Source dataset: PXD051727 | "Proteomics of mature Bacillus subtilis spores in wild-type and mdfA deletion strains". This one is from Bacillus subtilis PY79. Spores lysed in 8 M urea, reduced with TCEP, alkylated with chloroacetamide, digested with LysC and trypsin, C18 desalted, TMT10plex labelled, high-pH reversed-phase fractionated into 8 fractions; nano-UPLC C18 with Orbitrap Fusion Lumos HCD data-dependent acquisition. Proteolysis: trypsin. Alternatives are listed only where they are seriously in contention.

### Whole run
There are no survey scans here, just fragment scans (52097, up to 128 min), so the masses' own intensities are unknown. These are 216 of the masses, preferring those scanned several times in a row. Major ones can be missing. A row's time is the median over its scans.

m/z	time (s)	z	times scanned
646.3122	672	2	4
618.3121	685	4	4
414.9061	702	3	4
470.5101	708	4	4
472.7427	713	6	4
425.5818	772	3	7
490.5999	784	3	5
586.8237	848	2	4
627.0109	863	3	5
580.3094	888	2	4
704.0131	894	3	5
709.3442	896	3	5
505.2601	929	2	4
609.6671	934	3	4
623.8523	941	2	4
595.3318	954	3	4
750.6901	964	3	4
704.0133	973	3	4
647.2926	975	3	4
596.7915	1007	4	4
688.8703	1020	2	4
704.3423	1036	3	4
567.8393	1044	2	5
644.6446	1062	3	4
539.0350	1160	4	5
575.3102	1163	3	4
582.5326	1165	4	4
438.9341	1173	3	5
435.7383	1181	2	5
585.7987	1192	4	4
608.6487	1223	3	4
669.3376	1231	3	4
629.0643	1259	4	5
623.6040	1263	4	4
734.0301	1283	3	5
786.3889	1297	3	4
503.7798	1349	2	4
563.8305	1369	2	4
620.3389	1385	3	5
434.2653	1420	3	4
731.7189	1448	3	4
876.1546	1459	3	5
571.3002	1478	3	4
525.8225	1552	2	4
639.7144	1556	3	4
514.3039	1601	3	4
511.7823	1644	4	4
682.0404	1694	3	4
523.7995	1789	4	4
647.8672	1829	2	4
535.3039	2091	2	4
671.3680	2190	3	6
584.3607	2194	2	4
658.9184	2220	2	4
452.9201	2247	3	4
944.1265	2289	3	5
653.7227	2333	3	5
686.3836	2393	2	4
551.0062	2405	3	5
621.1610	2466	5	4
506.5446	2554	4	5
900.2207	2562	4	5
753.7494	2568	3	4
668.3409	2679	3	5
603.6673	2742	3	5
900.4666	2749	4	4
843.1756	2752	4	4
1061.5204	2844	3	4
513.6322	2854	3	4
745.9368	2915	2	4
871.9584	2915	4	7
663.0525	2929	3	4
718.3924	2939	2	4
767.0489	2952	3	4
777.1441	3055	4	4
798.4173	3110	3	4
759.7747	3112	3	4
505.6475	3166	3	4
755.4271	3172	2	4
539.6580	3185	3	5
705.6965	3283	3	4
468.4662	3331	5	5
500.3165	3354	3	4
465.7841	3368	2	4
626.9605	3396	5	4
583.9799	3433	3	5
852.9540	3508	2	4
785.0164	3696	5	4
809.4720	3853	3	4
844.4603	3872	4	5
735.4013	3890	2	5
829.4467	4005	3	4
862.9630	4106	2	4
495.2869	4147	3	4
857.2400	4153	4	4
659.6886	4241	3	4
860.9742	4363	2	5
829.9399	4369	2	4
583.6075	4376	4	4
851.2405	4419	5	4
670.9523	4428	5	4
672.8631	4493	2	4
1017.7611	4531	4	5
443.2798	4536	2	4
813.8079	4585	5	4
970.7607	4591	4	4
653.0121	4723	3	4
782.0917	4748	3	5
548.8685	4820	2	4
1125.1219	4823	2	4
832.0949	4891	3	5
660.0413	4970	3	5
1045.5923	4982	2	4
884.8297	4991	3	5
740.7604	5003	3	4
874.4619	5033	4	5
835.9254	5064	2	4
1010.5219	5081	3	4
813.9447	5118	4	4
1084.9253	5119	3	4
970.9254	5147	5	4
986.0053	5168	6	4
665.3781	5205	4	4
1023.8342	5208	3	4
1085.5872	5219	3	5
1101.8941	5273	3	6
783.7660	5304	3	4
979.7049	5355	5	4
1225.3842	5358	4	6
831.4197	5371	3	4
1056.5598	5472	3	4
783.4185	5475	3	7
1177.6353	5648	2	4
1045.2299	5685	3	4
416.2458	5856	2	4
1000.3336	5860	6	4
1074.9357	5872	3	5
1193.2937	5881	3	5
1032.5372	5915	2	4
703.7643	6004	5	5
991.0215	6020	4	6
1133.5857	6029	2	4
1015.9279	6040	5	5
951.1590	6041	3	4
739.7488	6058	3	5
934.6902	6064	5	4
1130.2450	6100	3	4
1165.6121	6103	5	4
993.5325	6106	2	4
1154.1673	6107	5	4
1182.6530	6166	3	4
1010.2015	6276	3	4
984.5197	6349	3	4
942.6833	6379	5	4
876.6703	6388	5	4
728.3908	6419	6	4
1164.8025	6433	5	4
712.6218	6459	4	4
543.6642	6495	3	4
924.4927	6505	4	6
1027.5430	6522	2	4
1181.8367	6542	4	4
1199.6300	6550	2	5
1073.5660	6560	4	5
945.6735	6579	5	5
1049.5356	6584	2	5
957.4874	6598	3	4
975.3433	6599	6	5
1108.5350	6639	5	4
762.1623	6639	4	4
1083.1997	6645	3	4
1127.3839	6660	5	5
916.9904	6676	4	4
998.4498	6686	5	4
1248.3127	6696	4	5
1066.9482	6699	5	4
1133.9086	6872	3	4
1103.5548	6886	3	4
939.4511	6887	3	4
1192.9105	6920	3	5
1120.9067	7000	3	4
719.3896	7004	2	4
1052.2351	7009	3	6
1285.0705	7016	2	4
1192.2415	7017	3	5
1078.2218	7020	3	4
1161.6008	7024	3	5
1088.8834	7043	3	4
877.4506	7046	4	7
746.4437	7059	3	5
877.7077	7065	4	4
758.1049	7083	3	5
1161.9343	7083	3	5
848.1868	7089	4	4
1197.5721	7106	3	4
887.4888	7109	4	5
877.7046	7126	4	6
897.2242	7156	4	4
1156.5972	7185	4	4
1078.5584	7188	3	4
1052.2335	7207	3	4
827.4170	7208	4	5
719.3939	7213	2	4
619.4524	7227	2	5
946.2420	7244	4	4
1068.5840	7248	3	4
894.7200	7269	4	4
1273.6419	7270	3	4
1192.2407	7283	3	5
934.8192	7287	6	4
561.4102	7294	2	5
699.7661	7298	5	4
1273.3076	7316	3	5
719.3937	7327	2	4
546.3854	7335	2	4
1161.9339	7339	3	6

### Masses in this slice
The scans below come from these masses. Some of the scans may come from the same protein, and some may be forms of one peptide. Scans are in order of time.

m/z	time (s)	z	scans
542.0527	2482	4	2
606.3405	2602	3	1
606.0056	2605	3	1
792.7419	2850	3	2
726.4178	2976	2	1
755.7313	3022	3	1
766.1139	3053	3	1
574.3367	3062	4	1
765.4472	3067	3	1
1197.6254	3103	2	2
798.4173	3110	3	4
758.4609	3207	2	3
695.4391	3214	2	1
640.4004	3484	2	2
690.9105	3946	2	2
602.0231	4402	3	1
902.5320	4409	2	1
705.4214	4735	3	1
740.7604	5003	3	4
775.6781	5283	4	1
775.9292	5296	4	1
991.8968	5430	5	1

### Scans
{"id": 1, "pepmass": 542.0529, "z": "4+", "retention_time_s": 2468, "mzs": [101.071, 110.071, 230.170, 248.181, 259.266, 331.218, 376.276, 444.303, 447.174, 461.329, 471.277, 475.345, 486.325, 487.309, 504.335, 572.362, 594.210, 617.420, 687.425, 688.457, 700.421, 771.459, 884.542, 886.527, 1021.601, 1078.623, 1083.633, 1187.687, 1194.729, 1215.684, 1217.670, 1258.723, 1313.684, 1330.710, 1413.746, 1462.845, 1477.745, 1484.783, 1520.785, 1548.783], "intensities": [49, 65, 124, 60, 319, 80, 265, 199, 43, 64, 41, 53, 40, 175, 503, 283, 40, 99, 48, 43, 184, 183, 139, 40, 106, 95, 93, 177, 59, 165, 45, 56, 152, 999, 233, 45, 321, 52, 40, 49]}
Marked peaks: y1 +K[+229.1629] (376.276), y2 +Q (504.335), y3 +I (617.420), y4 +A (688.457), b1 +[+229.1629]-T (331.218), b2 +I (444.303), b3 +Q (572.362), b4 +Q (700.421), b5 +A (771.459), b6 +L (884.542), b7 +H (1021.601), b8 +G (1078.623), b9 +H (1215.684), b10 +D (1330.710), b11 +M[+15.9949] (1477.745), b12 +A (1548.783), y2-H2O (486.325), y2-NH3 (487.309), y6-CH4SO (886.527), b10-NH3 (1313.684), b11-CH4SO (1413.746), b12-CH4SO (1484.783), a9 (1187.687), a12 (1520.785), internal HGHD (447.174), Imm-Q (101.071), Imm-H (110.071), cleaved tag (230.170)
Peptide matches: {"[+229.1629]-TIQQALHGHDM[+15.9949]AIQK[+229.1629]": "99%"}

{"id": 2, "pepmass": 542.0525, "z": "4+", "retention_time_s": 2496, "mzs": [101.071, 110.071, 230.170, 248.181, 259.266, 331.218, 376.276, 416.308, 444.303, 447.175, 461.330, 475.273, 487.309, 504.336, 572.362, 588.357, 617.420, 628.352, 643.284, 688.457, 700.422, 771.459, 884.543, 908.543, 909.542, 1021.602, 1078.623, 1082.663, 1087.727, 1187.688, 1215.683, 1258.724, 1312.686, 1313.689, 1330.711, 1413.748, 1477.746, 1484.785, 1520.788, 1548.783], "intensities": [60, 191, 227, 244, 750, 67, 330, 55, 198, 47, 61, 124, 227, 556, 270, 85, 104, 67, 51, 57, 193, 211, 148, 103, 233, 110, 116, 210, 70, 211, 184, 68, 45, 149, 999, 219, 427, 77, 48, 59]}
The same precursor as scan 1 and at about the same time. The peaks in common include that scan's b9, b10, b11, b12, y1, y2, y3 and y4.
Marked peaks: y1 +K[+229.1629] (376.276), y2 +Q (504.336), y3 +I (617.420), y4 +A (688.457), b1 +[+229.1629]-T (331.218), b2 +I (444.303), b3 +Q (572.362), b4 +Q (700.422), b5 +A (771.459), b6 +L (884.543), b7 +H (1021.602), b8 +G (1078.623), b9 +H (1215.683), b10 +D (1330.711), b11 +M[+15.9949] (1477.746), b12 +A (1548.783), y2-NH3 (487.309), b10-NH3 (1313.689), b11-CH4SO (1413.748), b12-CH4SO (1484.785), a2 (416.308), a9 (1187.688), a12 (1520.788), internal HGHD (447.175), Imm-Q (101.071), Imm-H (110.071), cleaved tag (230.170)
Peptide matches: {"[+229.1629]-TIQQALHGHDM[+15.9949]AIQK[+229.1629]": "99%"}

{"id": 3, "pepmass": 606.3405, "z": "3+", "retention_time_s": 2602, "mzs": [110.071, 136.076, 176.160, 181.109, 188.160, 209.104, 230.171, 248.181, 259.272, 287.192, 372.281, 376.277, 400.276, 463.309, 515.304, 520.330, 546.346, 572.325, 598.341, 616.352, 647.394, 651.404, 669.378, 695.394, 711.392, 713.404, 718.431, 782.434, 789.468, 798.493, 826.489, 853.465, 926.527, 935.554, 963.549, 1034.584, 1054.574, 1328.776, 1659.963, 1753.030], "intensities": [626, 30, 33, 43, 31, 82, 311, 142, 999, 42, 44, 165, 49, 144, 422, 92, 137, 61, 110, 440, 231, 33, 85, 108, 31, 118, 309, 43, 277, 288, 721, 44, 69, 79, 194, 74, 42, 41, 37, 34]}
Marked peaks: y1 +K[+229.1629] (376.277), y2 +S (463.309), y4 +TM[+15.9949] (711.392), y5 +A (782.434), y6 +A (853.465), b1 +[+229.1629]-G (287.192), b2 +I (400.276), b3 +D (515.304), b4 +T (616.352), b5 +P (713.404), b6 +L (826.489), b7 +H (963.549), b8 +A (1034.584), y3-CH4SO (546.346), y4-CH4SO (647.394), y5-CH4SO (718.431), y6-CH4SO (789.468), y7-CH4SO (926.527), b4-H2O (598.341), b5-H2O (695.394), a2 (372.281), a6 (798.493), a7 (935.554), internal HA-CO (181.109), internal HA (209.104), Imm-H (110.071), cleaved tag (230.171)
Peptide matches: {"[+229.1629]-GIDTPLHAATM[+15.9949]SK[+229.1629] via the M+1 peak": "99%"}

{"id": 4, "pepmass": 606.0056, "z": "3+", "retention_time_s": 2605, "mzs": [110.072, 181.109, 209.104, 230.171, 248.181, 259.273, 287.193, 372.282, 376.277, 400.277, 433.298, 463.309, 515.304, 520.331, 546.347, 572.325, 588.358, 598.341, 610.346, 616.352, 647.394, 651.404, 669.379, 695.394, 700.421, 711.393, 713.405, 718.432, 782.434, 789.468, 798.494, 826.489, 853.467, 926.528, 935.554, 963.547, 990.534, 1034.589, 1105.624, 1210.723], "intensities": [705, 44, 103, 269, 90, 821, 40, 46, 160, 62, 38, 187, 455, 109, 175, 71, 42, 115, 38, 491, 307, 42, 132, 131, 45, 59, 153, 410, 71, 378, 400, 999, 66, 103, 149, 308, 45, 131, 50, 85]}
Marked peaks: y1 +K[+229.1629] (376.277), y2 +S (463.309), y3 +M[+15.9949] (610.346), y4 +T (711.393), y5 +A (782.434), y6 +A (853.467), y7 +H (990.534), b1 +[+229.1629]-G (287.193), b2 +I (400.277), b3 +D (515.304), b4 +T (616.352), b5 +P (713.405), b6 +L (826.489), b7 +H (963.547), b8 +A (1034.589), b9 +A (1105.624), y3-CH4SO (546.347), y4-CH4SO (647.394), y5-CH4SO (718.432), y6-CH4SO (789.468), y7-CH4SO (926.528), b4-H2O (598.341), b5-H2O (695.394), a2 (372.282), a4 (588.358), a6 (798.494), a7 (935.554), internal HA-CO (181.109), internal HA (209.104), Imm-H (110.072), cleaved tag (230.171)
Peptide matches: {"[+229.1629]-GIDTPLHAATM[+15.9949]SK[+229.1629]": "99%"}

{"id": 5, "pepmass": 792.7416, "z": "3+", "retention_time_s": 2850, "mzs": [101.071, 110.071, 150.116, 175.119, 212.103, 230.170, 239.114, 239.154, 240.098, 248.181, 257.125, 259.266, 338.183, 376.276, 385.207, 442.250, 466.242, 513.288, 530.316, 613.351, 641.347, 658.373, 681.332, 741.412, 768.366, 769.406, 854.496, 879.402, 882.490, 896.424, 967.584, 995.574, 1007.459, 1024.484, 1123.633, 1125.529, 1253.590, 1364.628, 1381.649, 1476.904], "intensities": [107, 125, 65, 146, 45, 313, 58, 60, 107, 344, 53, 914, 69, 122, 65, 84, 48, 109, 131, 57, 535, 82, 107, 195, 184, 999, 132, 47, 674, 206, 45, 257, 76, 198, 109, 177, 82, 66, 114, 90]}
Marked peaks: no assignments
Peptide matches: unidentified

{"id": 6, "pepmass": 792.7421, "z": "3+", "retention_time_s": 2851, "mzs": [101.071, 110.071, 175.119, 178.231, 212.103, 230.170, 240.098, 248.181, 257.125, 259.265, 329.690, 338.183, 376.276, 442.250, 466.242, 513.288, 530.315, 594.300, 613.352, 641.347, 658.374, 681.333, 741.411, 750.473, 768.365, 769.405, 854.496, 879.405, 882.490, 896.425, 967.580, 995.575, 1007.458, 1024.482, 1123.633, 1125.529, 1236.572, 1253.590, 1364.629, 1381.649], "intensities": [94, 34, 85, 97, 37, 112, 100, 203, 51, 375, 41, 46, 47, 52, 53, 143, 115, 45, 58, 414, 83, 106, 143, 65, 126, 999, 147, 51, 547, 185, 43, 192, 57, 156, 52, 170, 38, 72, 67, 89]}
Marked peaks: no assignments
Peptide matches: no reliable match

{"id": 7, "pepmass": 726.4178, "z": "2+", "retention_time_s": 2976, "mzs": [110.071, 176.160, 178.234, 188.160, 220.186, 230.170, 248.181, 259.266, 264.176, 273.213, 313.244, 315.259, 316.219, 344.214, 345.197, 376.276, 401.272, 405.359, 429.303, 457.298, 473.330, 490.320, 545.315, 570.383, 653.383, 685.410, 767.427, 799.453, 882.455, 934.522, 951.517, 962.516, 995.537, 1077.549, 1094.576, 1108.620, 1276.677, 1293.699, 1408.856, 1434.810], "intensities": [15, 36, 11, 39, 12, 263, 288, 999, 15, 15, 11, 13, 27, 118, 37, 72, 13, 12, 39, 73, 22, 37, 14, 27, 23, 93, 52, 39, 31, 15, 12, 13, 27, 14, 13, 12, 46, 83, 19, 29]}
Marked peaks: y1 +K[+229.1629] (376.276), y2 +N (490.320), y3 +Y (653.383), y4 +N (767.427), y5 +D (882.455), y6 +L (995.537), y7 +L (1108.620), b1 +[+229.1629]-N (344.214), b2 +L (457.298), b3 +L (570.383), b4 +D (685.410), b5 +N (799.453), b6 +Y (962.516), a1 (316.219), a2 (429.303), a6 (934.522), cleaved tag (230.170)
Peptide matches: {"[+229.1629]-NLLDNYNK[+229.1629]": "99%"}

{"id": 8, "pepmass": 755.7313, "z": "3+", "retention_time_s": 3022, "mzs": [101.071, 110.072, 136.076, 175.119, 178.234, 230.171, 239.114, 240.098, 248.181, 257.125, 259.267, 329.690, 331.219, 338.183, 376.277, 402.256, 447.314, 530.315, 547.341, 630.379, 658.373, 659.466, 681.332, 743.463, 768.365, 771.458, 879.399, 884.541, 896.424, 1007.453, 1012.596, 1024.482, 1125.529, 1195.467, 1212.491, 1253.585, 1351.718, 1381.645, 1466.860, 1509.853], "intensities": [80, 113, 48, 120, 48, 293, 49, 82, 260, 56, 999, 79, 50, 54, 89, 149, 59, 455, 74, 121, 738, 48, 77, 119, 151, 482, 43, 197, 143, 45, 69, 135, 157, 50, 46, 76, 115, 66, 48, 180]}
Marked peaks: y1 +R (175.119), y2 +Y (338.183), y5 +SQQ (681.332), y6 +S (768.365), y7 +Q (896.424), y8 +Q (1024.482), y9 +T (1125.529), y10 +Q (1253.585), y11 +Q (1381.645), b1 +[+229.1629]-T (331.219), b2 +A (402.256), b3 +Q (530.315), b4 +Q (658.373), b5 +L (771.458), b6 +I (884.541), b7 +Q (1012.596), y7-NH3 (879.399), y8-NH3 (1007.453), a4 (630.379), a5 (743.463), internal QQ (257.125), Imm-Q (101.071), Imm-Y (136.076), cleaved tag (230.171)
Peptide matches: {"[+229.1629]-TAQQLIQQTQQSSQQYR": "99%"}

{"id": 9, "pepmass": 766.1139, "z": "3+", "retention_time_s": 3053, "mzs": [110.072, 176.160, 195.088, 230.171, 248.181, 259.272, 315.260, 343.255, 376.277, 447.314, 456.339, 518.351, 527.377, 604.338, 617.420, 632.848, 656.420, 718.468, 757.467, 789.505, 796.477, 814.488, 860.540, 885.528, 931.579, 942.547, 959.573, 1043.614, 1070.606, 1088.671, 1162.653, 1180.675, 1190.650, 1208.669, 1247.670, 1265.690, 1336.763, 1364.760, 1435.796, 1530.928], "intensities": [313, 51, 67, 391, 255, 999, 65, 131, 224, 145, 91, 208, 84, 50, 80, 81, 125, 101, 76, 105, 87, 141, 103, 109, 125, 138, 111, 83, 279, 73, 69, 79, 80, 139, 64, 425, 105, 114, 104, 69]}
Marked peaks: y1 +K[+229.1629] (376.277), y2 +A (447.314), y3 +A (518.351), y4 +V (617.420), y5 +T (718.468), y6 +A (789.505), y7 +A (860.540), y8 +A (931.579), b1 +[+229.1629]-I (343.255), b2 +I (456.339), b3 +A (527.377), b4 +E (656.420), b5 +T (757.467), b6 +G (814.488), b7 +A (885.528), b8 +G (942.547), b9 +Q (1070.606), b10²⁺ +H (604.338), b11²⁺ +G (632.848), b6-H2O (796.477), b10-NH3 (1190.650), b11-NH3 (1247.670), a1 (315.260), internal HG (195.088), Imm-H (110.072), cleaved tag (230.171)
Peptide matches: {"[+229.1629]-IIAETGAGQHGVAAATVAAK[+229.1629] via the M+2 peak": "99%"}

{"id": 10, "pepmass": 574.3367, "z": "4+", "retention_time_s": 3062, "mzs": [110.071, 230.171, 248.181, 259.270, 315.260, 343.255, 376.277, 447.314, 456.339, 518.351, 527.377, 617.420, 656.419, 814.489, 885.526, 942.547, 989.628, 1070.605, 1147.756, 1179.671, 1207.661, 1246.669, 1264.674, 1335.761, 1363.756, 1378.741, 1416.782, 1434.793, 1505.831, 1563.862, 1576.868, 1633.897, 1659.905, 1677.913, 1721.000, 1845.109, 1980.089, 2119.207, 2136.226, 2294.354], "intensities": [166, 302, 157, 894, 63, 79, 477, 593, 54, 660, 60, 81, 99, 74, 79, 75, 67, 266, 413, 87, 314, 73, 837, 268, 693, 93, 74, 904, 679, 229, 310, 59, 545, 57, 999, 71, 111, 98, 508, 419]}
Marked peaks: y1 +K[+229.1629] (376.277), y2 +A (447.314), y3 +A (518.351), y4 +V (617.420), b1 +[+229.1629]-I (343.255), b2 +I (456.339), b3 +A (527.377), b4 +E (656.419), b6 +TG (814.489), b7 +A (885.526), b8 +G (942.547), b9 +Q (1070.605), b10 +H (1207.661), b12 +GV (1363.756), b13 +A (1434.793), b14 +A (1505.831), b15 +A (1576.868), b16 +T (1677.913), y12-NH3 (1335.761), b11-H2O (1246.669), b13-H2O (1416.782), b16-H2O (1659.905), a1 (315.260), a10 (1179.671), Imm-H (110.071), cleaved tag (230.171)
Peptide matches: {"[+229.1629]-IIAETGAGQHGVAAATVAAK[+229.1629]": "99%"}

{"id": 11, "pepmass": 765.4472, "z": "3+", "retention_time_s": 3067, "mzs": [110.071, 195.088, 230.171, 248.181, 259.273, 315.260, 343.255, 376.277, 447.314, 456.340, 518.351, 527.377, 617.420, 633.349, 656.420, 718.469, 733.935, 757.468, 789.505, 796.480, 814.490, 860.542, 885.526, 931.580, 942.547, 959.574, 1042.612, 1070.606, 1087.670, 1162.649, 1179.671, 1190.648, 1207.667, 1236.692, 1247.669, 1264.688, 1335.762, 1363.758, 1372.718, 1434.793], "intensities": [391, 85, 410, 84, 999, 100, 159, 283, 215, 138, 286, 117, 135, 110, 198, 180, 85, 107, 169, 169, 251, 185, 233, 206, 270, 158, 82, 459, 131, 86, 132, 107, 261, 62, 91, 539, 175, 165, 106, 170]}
The same neutral mass as scan 10, at another charge and at about the same time. The peaks in common include that scan's b9, b10, b12, b13, y1, y2, y3 and y4.
Marked peaks: y1 +K[+229.1629] (376.277), y2 +A (447.314), y3 +A (518.351), y4 +V (617.420), y5 +T (718.469), y6 +A (789.505), y7 +A (860.542), y8 +A (931.580), y10 +GV (1087.670), b1 +[+229.1629]-I (343.255), b2 +I (456.340), b3 +A (527.377), b4 +E (656.420), b5 +T (757.468), b6 +G (814.490), b7 +A (885.526), b8 +G (942.547), b9 +Q (1070.606), b10 +H (1207.667), b11 +G (1264.688), b12 +V (1363.758), b13 +A (1434.793), y12-NH3 (1335.762), b6-H2O (796.480), b10-NH3 (1190.648), b11-NH3 (1247.669), a1 (315.260), a9 (1042.612), a10 (1179.671), a11 (1236.692), internal HG (195.088), Imm-H (110.071), cleaved tag (230.171)
Peptide matches: {"[+229.1629]-IIAETGAGQHGVAAATVAAK[+229.1629]": "99%"}

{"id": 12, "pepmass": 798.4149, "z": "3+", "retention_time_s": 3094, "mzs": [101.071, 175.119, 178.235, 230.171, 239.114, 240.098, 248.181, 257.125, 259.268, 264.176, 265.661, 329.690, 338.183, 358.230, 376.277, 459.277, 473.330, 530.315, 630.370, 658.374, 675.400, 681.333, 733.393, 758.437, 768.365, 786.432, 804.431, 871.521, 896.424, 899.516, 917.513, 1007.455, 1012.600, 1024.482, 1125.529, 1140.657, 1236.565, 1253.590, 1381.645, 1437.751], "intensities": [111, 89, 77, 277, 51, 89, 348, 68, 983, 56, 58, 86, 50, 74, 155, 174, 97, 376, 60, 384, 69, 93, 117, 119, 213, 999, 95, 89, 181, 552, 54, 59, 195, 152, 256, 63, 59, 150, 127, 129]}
Against scan 8, the neutral mass is about 128.05 Da heavier. Shared peaks include scan 8's y2, y5, y6, y7, y8, y9, y10 and y11. Moved by the same mass: scan 8's b1 to 459.277 (b2 here), b2 to 530.315 (b3 here), b3 to 658.374 (b4 here), b4 to 786.432 (b5 here), b5 to 899.516 (b6 here).
Marked peaks: y1 +R (175.119), y2 +Y (338.183), y5 +SQQ (681.333), y6 +S (768.365), y7 +Q (896.424), y8 +Q (1024.482), y9 +T (1125.529), y10 +Q (1253.590), y11 +Q (1381.645), b1 +[+229.1629]-Q (358.230), b2 +T (459.277), b3 +A (530.315), b4 +Q (658.374), b5 +Q (786.432), b6 +L (899.516), b7 +I (1012.600), b8 +Q (1140.657), y8-NH3 (1007.455), y10-NH3 (1236.565), a5 (758.437), a6 (871.521), internal QQ (257.125), Imm-Q (101.071), cleaved tag (230.171)
Peptide matches: {"[+229.1629]-QTAQQLIQQTQQSSQQYR": "99%"}

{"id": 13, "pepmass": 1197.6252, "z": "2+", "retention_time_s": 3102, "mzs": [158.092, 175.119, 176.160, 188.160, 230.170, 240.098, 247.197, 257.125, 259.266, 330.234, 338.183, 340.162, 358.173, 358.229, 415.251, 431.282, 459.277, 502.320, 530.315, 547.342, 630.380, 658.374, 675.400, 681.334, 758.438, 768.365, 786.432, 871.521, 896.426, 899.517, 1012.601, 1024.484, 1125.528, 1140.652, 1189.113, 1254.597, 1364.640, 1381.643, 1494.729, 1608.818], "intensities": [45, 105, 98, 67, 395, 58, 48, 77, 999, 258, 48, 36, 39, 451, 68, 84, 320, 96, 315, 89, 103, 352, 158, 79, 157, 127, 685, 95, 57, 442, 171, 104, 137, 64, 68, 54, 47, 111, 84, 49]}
Marked peaks: y1 +R (175.119), y2 +Y (338.183), y5 +SQQ (681.334), y6 +S (768.365), y7 +Q (896.426), y8 +Q (1024.484), y9 +T (1125.528), y11 +QQ (1381.643), y12 +I (1494.729), b1 +[+229.1629]-Q (358.229), b2 +T (459.277), b3 +A (530.315), b4 +Q (658.374), b5 +Q (786.432), b6 +L (899.517), b7 +I (1012.601), b8 +Q (1140.652), y1-NH3 (158.092), a1 (330.234), a2 (431.282), a3 (502.320), a4 (630.380), a5 (758.438), a6 (871.521), internal QQ (257.125), internal QQT-H2O (340.162), internal QQT (358.173), cleaved tag (230.170)
Peptide matches: {"[+229.1629]-QTAQQLIQQTQQSSQQYR via the M+1 peak": "99%"}

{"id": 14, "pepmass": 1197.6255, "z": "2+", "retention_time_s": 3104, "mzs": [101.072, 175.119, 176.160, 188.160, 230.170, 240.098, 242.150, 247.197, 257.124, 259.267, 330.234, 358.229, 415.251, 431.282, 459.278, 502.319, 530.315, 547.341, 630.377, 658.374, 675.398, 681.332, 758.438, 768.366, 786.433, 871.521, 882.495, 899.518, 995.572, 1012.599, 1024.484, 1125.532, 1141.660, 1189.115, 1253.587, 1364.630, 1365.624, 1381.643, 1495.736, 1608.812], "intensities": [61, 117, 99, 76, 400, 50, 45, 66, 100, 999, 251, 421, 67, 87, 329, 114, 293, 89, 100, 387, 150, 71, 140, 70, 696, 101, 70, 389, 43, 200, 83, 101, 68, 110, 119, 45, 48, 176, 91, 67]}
Marked peaks: y1 +R (175.119), y5 (681.332), y6 +S (768.366), y8 +QQ (1024.484), y9 +T (1125.532), y10 +Q (1253.587), y11 +Q (1381.643), b1 +[+229.1629]-Q (358.229), b2 +T (459.278), b3 +A (530.315), b4 +Q (658.374), b5 +Q (786.433), b6 +L (899.518), b7 +I (1012.599), y11-NH3 (1364.630), b6-NH3 (882.495), b7-NH3 (995.572), a1 (330.234), a2 (431.282), a3 (502.319), a4 (630.377), a5 (758.438), a6 (871.521), internal QL (242.150), internal QQ (257.124), Imm-Q (101.072), cleaved tag (230.170), y11-NH3 M+1 (1365.624)
Peptide matches: {"[+229.1629]-QTAQQLIQQTQQSSQQYR via the M+1 peak": "98%"}

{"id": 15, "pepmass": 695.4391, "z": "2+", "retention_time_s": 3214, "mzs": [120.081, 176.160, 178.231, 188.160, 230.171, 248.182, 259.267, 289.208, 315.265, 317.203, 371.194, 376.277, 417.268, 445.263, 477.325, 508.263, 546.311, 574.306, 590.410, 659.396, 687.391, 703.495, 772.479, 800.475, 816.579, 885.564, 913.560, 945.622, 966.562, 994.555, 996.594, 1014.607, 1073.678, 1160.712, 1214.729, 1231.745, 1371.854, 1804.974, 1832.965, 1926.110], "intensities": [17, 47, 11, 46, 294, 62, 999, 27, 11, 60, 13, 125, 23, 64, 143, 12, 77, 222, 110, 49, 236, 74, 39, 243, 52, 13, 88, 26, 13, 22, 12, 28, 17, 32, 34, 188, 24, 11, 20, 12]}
Marked peaks: y1 +K[+229.1629] (376.277), y2 +T (477.325), y3 +I (590.410), y4 +L (703.495), y5 +L (816.579), y6 +E (945.622), y7 +Q (1073.678), b1 +[+229.1629]-S (317.203), b2 +Q (445.263), b3 +E (574.306), b4 +L (687.391), b5 +L (800.475), b6 +I (913.560), b7 +T (1014.607), b7-H2O (996.594), a1 (289.208), a2 (417.268), a3 (546.311), a4 (659.396), a5 (772.479), a6 (885.564), internal QEL (371.194), cleaved tag (230.171)
Peptide matches: {"[+229.1629]-SQELLITK[+229.1629]": "99%"}

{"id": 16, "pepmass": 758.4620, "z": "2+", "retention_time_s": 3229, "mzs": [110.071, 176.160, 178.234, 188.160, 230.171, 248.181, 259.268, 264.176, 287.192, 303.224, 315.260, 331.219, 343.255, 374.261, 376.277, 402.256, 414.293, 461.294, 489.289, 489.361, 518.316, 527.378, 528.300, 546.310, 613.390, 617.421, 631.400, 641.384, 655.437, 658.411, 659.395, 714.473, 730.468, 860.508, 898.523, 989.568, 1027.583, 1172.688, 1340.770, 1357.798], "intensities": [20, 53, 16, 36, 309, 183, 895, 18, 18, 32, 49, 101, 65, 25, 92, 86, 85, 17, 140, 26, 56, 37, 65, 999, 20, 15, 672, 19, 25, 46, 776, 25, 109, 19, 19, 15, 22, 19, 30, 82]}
Marked peaks: y1 +K[+229.1629] (376.277), y2 +L (489.361), y3 +Q (617.421), y5 +NE (860.508), y8 +ALQ (1172.688), b1 +[+229.1629]-L (343.255), b2 +A (414.293), b3 +L (527.378), b4 +Q (655.437), b6 +NE (898.523), a1 (315.260), cleaved tag (230.171)
Peptide matches: {"[+229.1629]-LALQNEQLK[+229.1629] via the M+1 peak": "85%"}

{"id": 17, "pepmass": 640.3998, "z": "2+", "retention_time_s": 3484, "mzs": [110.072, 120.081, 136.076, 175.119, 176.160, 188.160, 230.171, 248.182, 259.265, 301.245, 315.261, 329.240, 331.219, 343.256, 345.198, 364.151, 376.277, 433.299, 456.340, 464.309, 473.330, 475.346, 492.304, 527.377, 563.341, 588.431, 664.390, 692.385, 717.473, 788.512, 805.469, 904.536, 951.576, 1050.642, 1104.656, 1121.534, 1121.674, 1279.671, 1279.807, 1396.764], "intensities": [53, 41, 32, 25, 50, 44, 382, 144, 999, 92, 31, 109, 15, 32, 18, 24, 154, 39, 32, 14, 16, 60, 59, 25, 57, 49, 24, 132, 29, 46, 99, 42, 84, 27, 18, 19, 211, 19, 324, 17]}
Marked peaks: y1 +K[+229.1629] (376.277), y2 +V (475.346), y3 +L (588.431), y4 +E (717.473), y5 +A (788.512), y6 +Y (951.576), b1 +[+229.1629]-V (329.240), b2 +Y (492.304), b3 +A (563.341), b4 +E (692.385), b5 +L (805.469), b6 +V (904.536), a1 (301.245), a2 (464.309), a4 (664.390), p (1279.807), internal YAE (364.151), Imm-Y (136.076), cleaved tag (230.171)
Peptide matches: {"[+229.1629]-VYAELVK[+229.1629]": "90%"}

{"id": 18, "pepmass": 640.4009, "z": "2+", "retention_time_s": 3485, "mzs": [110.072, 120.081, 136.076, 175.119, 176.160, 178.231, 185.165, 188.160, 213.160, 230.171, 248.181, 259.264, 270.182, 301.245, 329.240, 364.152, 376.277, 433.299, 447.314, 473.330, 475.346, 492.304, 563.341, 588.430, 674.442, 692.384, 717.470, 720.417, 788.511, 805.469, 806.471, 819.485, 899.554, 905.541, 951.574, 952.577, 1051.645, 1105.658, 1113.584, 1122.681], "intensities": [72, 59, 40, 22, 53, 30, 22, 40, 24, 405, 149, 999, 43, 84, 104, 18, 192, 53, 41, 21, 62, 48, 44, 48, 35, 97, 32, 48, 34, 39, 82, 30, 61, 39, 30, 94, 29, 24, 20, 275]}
The same precursor as scan 17 and at about the same time. Recurring here: that scan's b4, b5, y1, y2, y3, y4, y5 and y6.
Marked peaks: y1 +K[+229.1629] (376.277), y2 +V (475.346), y3 +L (588.430), y4 +E (717.470), y5 +A (788.511), y6 +Y (951.574), b1 +[+229.1629]-V (329.240), b2 +Y (492.304), b3 +A (563.341), b4 +E (692.384), b5 +L (805.469), a1 (301.245), internal YAE (364.152), Imm-Y (136.076), cleaved tag (230.171)
Peptide matches: {"[+229.1629]-VYAELVK[+229.1629]": "90%"}

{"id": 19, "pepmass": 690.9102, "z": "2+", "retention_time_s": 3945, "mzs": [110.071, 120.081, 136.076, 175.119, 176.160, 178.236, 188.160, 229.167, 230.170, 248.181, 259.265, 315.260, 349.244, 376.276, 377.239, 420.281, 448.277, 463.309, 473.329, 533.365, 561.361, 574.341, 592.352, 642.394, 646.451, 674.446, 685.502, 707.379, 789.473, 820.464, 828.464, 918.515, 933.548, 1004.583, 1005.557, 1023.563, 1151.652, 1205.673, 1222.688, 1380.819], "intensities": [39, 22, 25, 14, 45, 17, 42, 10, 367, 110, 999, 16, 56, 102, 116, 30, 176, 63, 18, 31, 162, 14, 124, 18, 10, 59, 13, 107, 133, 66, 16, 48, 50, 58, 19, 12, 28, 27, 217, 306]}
Marked peaks: y1 +K[+229.1629] (376.276), y2 +S (463.309), y3 +E (592.352), y4 +D (707.379), y5 +I (820.464), y6 +L (933.548), y7 +A (1004.583), b1 +[+229.1629]-F (377.239), b2 +A (448.277), b3 +L (561.361), b4 +I (674.446), b5 +D (789.473), b6 +E (918.515), b7 +S (1005.557), y3-H2O (574.341), a1 (349.244), a2 (420.281), a3 (533.365), a4 (646.451), p (1380.819), Imm-F (120.081), cleaved tag (230.170)
Peptide matches: {"[+229.1629]-FALIDESK[+229.1629]": "99%"}

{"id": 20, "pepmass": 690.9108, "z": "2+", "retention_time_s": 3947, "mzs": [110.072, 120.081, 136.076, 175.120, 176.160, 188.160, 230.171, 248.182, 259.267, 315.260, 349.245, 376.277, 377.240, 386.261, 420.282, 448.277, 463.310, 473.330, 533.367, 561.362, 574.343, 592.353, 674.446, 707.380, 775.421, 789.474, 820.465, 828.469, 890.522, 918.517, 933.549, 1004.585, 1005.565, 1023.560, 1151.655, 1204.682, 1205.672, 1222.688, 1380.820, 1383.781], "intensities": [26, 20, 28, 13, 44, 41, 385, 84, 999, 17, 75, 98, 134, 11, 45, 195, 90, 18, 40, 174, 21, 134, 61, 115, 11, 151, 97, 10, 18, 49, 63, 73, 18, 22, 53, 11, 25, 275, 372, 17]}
The same precursor as scan 19 and at about the same time. The peaks in common include that scan's b6, y1, y2, y3, y4, y5, y6 and y7.
Marked peaks: y1 +K[+229.1629] (376.277), y2 +S (463.310), y3 +E (592.353), y4 +D (707.380), y5 +I (820.465), y6 +L (933.549), y7 +A (1004.585), b1 +[+229.1629]-F (377.240), b2 +A (448.277), b3 +L (561.362), b4 +I (674.446), b5 +D (789.474), b6 +E (918.517), y3-H2O (574.343), a1 (349.245), a2 (420.282), a3 (533.367), a6 (890.522), p (1380.820), Imm-F (120.081), cleaved tag (230.171)
Peptide matches: {"[+229.1629]-FALIDESK[+229.1629]": "99%"}

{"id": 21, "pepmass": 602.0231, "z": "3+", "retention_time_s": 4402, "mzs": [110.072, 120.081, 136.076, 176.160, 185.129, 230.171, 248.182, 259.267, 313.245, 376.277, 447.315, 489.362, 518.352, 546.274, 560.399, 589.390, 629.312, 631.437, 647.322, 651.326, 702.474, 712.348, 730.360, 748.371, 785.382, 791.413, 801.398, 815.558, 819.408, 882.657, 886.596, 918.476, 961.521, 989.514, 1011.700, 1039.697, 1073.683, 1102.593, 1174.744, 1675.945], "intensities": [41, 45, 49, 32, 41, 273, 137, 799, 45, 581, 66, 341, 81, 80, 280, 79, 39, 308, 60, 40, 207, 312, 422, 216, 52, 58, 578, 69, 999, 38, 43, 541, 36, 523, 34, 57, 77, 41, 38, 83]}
Marked peaks: y1 +K[+229.1629] (376.277), y2 +L (489.362), y3 +A (560.399), y4 +A (631.437), y5 +A (702.474), y6 +L (815.558), y7 +A (886.596), b4 (546.274), b5 +T (647.322), b6 +T (748.371), b7 +A (819.408), b8 +V (918.476), b9 +A (989.514), b10 +L (1102.593), b5-H2O (629.312), b6-H2O (730.360), b7-H2O (801.398), a7 (791.413), a9 (961.521), internal AL (185.129), cleaved tag (230.171)
Peptide matches: {"[+229.1629]-GGSDTTAVALAAALK[+229.1629]": "99%"}

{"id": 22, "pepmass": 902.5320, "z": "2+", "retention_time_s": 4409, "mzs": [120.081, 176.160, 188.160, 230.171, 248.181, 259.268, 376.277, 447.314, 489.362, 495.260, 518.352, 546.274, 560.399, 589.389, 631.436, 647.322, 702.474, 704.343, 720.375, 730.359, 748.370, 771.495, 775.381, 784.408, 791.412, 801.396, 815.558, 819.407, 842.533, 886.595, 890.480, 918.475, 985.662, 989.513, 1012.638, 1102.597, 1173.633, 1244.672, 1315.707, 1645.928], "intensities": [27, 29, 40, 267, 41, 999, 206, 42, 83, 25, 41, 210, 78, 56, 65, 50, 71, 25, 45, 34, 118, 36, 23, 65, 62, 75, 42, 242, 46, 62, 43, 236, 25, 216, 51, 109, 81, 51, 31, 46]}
The same neutral mass as scan 21, in a different charge state and at about the same time. Recurring here: scan 21's b10, y1, y2, y3, y4, y5, y6 and y7.
Marked peaks: y1 +K[+229.1629] (376.277), y2 +L (489.362), y3 +A (560.399), y4 +A (631.436), y5 +A (702.474), y6 +L (815.558), y7 +A (886.595), y8 +V (985.662), b4 (546.274), b5 +T (647.322), b6 +T (748.370), b7 +A (819.407), b8 +V (918.475), b9 +A (989.513), b10 +L (1102.597), b11 +A (1173.633), b12 +A (1244.672), b13 +A (1315.707), b6-H2O (730.359), b7-H2O (801.396), a6 (720.375), a7 (791.412), a8 (890.480), cleaved tag (230.171)
Peptide matches: {"[+229.1629]-GGSDTTAVALAAALK[+229.1629]": "99%"}

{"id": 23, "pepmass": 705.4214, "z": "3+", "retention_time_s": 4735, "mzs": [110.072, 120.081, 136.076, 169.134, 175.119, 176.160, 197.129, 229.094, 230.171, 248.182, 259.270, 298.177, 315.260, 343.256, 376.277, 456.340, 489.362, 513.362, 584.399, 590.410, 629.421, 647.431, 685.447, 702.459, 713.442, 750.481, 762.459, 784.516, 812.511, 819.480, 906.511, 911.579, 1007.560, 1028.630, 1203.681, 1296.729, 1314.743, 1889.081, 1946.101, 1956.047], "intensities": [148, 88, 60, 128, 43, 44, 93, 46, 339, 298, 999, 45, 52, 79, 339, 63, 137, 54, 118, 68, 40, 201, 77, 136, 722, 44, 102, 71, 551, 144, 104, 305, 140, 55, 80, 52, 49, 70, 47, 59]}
Marked peaks: y1 +K[+229.1629] (376.277), y2 +L (489.362), y3 +T (590.410), y4 +G (647.431), y5 +N[+0.9840] (762.459), y6 +G (819.480), y7 +S (906.511), y8 +T (1007.560), y10 +PV (1203.681), b1 +[+229.1629]-L (343.256), b2 +L (456.340), b3 +G (513.362), b4 +A (584.399), b5 +E (713.442), b6 +V (812.511), b7 +V (911.579), y4-H2O (629.421), a1 (315.260), a5 (685.447), a6 (784.516), internal VP-CO (169.134), internal VP (197.129), internal PVT (298.177), cleaved tag (230.171)
Peptide matches: {"[+229.1629]-LLGAEVVPVTSGN[+0.9840]GTLK[+229.1629]": "99%"}

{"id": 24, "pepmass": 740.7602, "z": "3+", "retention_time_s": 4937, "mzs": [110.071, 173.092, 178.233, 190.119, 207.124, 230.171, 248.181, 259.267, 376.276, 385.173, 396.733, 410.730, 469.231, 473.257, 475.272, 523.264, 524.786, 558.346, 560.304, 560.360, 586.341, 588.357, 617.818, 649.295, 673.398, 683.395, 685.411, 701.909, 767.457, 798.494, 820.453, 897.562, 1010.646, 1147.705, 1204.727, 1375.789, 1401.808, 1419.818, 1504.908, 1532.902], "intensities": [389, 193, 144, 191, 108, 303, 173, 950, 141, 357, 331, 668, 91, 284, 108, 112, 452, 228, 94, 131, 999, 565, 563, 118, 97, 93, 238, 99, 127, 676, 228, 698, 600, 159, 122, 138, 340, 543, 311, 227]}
Marked peaks: y1 +K[+229.1629] (376.276), y3 +PD (588.357), y5 +TM (820.453), y5²⁺ (410.730), y8²⁺ +IEG (560.304), b2 +[+229.1629]-DQ (473.257), b3 +L (586.341), a3 (558.346), cleaved tag (230.171)
Peptide matches: {"[+229.1629]-DQLK[+229.1629]RIEGTMPDK[+229.1629] via the M+2 peak": "85%"}

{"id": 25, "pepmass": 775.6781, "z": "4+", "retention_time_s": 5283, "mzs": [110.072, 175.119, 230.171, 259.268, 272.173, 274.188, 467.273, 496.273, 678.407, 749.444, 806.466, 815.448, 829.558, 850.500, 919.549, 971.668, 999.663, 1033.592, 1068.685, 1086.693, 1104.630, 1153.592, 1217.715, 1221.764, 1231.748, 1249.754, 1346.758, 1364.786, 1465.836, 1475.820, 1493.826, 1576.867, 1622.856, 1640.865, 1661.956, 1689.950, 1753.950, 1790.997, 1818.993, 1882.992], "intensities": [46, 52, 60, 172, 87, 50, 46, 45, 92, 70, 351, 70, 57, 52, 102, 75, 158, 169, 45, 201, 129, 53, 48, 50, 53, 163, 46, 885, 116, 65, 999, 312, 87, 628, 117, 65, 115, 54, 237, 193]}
Marked peaks: y1 +R (175.119), y2 +P (272.173), y6 (678.407), y7 +A (749.444), y8 +G (806.466), y9 +L (919.549), y10 +N (1033.592), y11 +A (1104.630), y12 +L (1217.715), y13 +E (1346.758), b3 +[+229.1629]-K[+229.1629]LE (829.558), b5 +GI (999.663), b6 +S (1086.693), b7 +Y (1249.754), b8 +D (1364.786), b9 +E (1493.826), b10 +M[+15.9949] (1640.865), b11 +L (1753.950), b12 +E (1882.992), b6-H2O (1068.685), b7-H2O (1231.748), b9-H2O (1475.820), b10-CH4SO (1576.867), b10-H2O (1622.856), b11-CH4SO (1689.950), b12-CH4SO (1818.993), a5 (971.668), a7 (1221.764), a9 (1465.836), Imm-H (110.072), cleaved tag (230.171)
Peptide matches: {"[+229.1629]-K[+229.1629]LEGISYDEM[+15.9949]LELANLGAGVLHPR": "99%"}

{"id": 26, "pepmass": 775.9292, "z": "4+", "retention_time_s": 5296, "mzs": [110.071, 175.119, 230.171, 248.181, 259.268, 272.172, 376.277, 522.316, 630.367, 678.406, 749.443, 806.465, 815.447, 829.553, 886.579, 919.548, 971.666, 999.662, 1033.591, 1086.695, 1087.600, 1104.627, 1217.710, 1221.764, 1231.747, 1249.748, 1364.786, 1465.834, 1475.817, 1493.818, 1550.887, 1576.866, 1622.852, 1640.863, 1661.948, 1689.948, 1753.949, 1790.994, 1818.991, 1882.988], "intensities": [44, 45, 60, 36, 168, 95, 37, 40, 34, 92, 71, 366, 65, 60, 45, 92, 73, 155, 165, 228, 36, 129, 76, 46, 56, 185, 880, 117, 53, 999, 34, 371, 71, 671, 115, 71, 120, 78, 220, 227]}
Marked peaks: y1 +R (175.119), y2 +P (272.172), y4 +LH (522.316), y6 +GV (678.406), y7 +A (749.443), y8 +G (806.465), y9 +L (919.548), y10 +N (1033.591), y11 +A (1104.627), y12 +L (1217.710), b3 +[+229.1629]-K[+229.1629]LE (829.553), b4 +G (886.579), b5 +I (999.662), b6 +S (1086.695), b7 +Y (1249.748), b8 +D (1364.786), b9 +E (1493.818), b10 +M[+15.9949] (1640.863), b11 +L (1753.949), b12 +E (1882.988), y11-NH3 (1087.600), b7-H2O (1231.747), b9-H2O (1475.817), b10-CH4SO (1576.866), b10-H2O (1622.852), b11-CH4SO (1689.948), b12-CH4SO (1818.991), a5 (971.666), a7 (1221.764), a9 (1465.834), Imm-H (110.071), cleaved tag (230.171)
Peptide matches: {"[+229.1629]-K[+229.1629]LEGISYDEM[+15.9949]LELANLGAGVLHPR via the M+1 peak": "99%"}

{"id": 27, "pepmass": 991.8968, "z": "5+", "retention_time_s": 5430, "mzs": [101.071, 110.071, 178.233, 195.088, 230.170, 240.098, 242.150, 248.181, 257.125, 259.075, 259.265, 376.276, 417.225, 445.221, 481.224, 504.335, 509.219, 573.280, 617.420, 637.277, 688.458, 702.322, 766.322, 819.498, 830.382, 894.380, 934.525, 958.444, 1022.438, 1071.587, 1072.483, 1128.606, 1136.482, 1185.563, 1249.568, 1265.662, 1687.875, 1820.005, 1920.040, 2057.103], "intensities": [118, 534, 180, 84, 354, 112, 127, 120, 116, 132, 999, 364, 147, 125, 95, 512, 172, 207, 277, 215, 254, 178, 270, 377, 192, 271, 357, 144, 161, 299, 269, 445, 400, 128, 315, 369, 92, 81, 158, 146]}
Against scan 1, this peptide measures about 2790.27 Da heavier. Recurring here: that scan's y1, y2, y3 and y4.
Marked peaks: y1 +K[+229.1629] (376.276), y2 +Q (504.335), y3 +I (617.420), y4 +A (688.458), y5 +M (819.498), y6 +D (934.525), y7 +H (1071.587), y8 +G (1128.606), y9 +H (1265.662), y15 (1920.040), y16 +H (2057.103), b2-NH3 (259.075), b4-NH3 (509.219), b5-NH3 (637.277), b6-NH3 (766.322), b7-NH3 (894.380), b8-NH3 (1022.438), b9-NH3 (1136.482), b10-NH3 (1249.568), a1 (101.071), internal HG (195.088), internal IQ (242.150), internal QQ (257.125), Imm-H (110.071), cleaved tag (230.170)
Peptide matches: {"QM[+15.9949]LHQEQQNIQMLQQILNHEQQAAHTIQQALHGHDMAIQK[+229.1629]": "90%"}

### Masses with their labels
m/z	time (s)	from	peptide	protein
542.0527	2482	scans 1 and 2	[+229.1629]-TIQQALHGHDM[+15.9949]AIQK[+229.1629]	yxeD
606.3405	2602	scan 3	[+229.1629]-GIDTPLHAATM[+15.9949]SK[+229.1629] via the M+1 peak	a variant or close relative of trpB
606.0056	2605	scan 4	[+229.1629]-GIDTPLHAATM[+15.9949]SK[+229.1629]	a variant or close relative of trpB
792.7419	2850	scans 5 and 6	unknown	-
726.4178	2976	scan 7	[+229.1629]-NLLDNYNK[+229.1629]	yqaP
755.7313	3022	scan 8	[+229.1629]-TAQQLIQQTQQSSQQYR	yxeD
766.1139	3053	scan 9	[+229.1629]-IIAETGAGQHGVAAATVAAK[+229.1629] via the M+2 peak	trpB
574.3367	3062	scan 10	[+229.1629]-IIAETGAGQHGVAAATVAAK[+229.1629]	trpB
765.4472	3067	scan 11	[+229.1629]-IIAETGAGQHGVAAATVAAK[+229.1629]	trpB
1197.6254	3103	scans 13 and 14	[+229.1629]-QTAQQLIQQTQQSSQQYR via the M+1 peak	yxeD
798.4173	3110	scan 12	[+229.1629]-QTAQQLIQQTQQSSQQYR	yxeD
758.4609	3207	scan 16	[+229.1629]-LALQNEQLK[+229.1629] via the M+1 peak	yqaP
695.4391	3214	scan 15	[+229.1629]-SQELLITK[+229.1629]	yqaP
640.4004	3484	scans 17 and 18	[+229.1629]-VYAELVK[+229.1629]	treP
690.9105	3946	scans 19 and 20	[+229.1629]-FALIDESK[+229.1629]	treP
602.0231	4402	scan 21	[+229.1629]-GGSDTTAVALAAALK[+229.1629]	lysC
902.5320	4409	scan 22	[+229.1629]-GGSDTTAVALAAALK[+229.1629]	lysC
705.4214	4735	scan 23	[+229.1629]-LLGAEVVPVTSGN[+0.9840]GTLK[+229.1629]	trpB
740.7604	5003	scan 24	[+229.1629]-DQLK[+229.1629]RIEGTMPDK[+229.1629] via the M+2 peak	trpB
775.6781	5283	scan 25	[+229.1629]-K[+229.1629]LEGISYDEM[+15.9949]LELANLGAGVLHPR	lysC
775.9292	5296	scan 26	[+229.1629]-K[+229.1629]LEGISYDEM[+15.9949]LELANLGAGVLHPR via the M+1 peak	lysC
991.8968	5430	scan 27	QM[+15.9949]LHQEQQNIQMLQQILNHEQQAAHTIQQALHGHDMAIQK[+229.1629]	yxeD

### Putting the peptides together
- Scans 1, 2, 8, 12, 13, 14 and 27: 4 peptides of Uncharacterized protein YxeD (yxeD, P54943). These scans cover residues 16-73 of its 117 residues.
- Scans 3, 4, 9, 10, 11, 23 and 24: 4 peptides of Tryptophan synthase beta chain (trpB, P07600) or of its close relatives.
- Scans 7, 15 and 16: 3 peptides of Uncharacterized protein YqaP (yqaP, P45913). These scans cover residues 8-15, 190-197 and 203-211 of its 309 residues.
- Scans 17, 18, 19 and 20: 2 peptides of PTS system trehalose-specific EIIBC component (treP, P39794). These scans cover residues 33-40 and 74-80 of its 470 residues.
- Scans 21, 22, 25 and 26: 2 peptides of Aspartokinase 2 (lysC, P08495). These scans cover residues 151-165 and 191-214 of its 408 residues.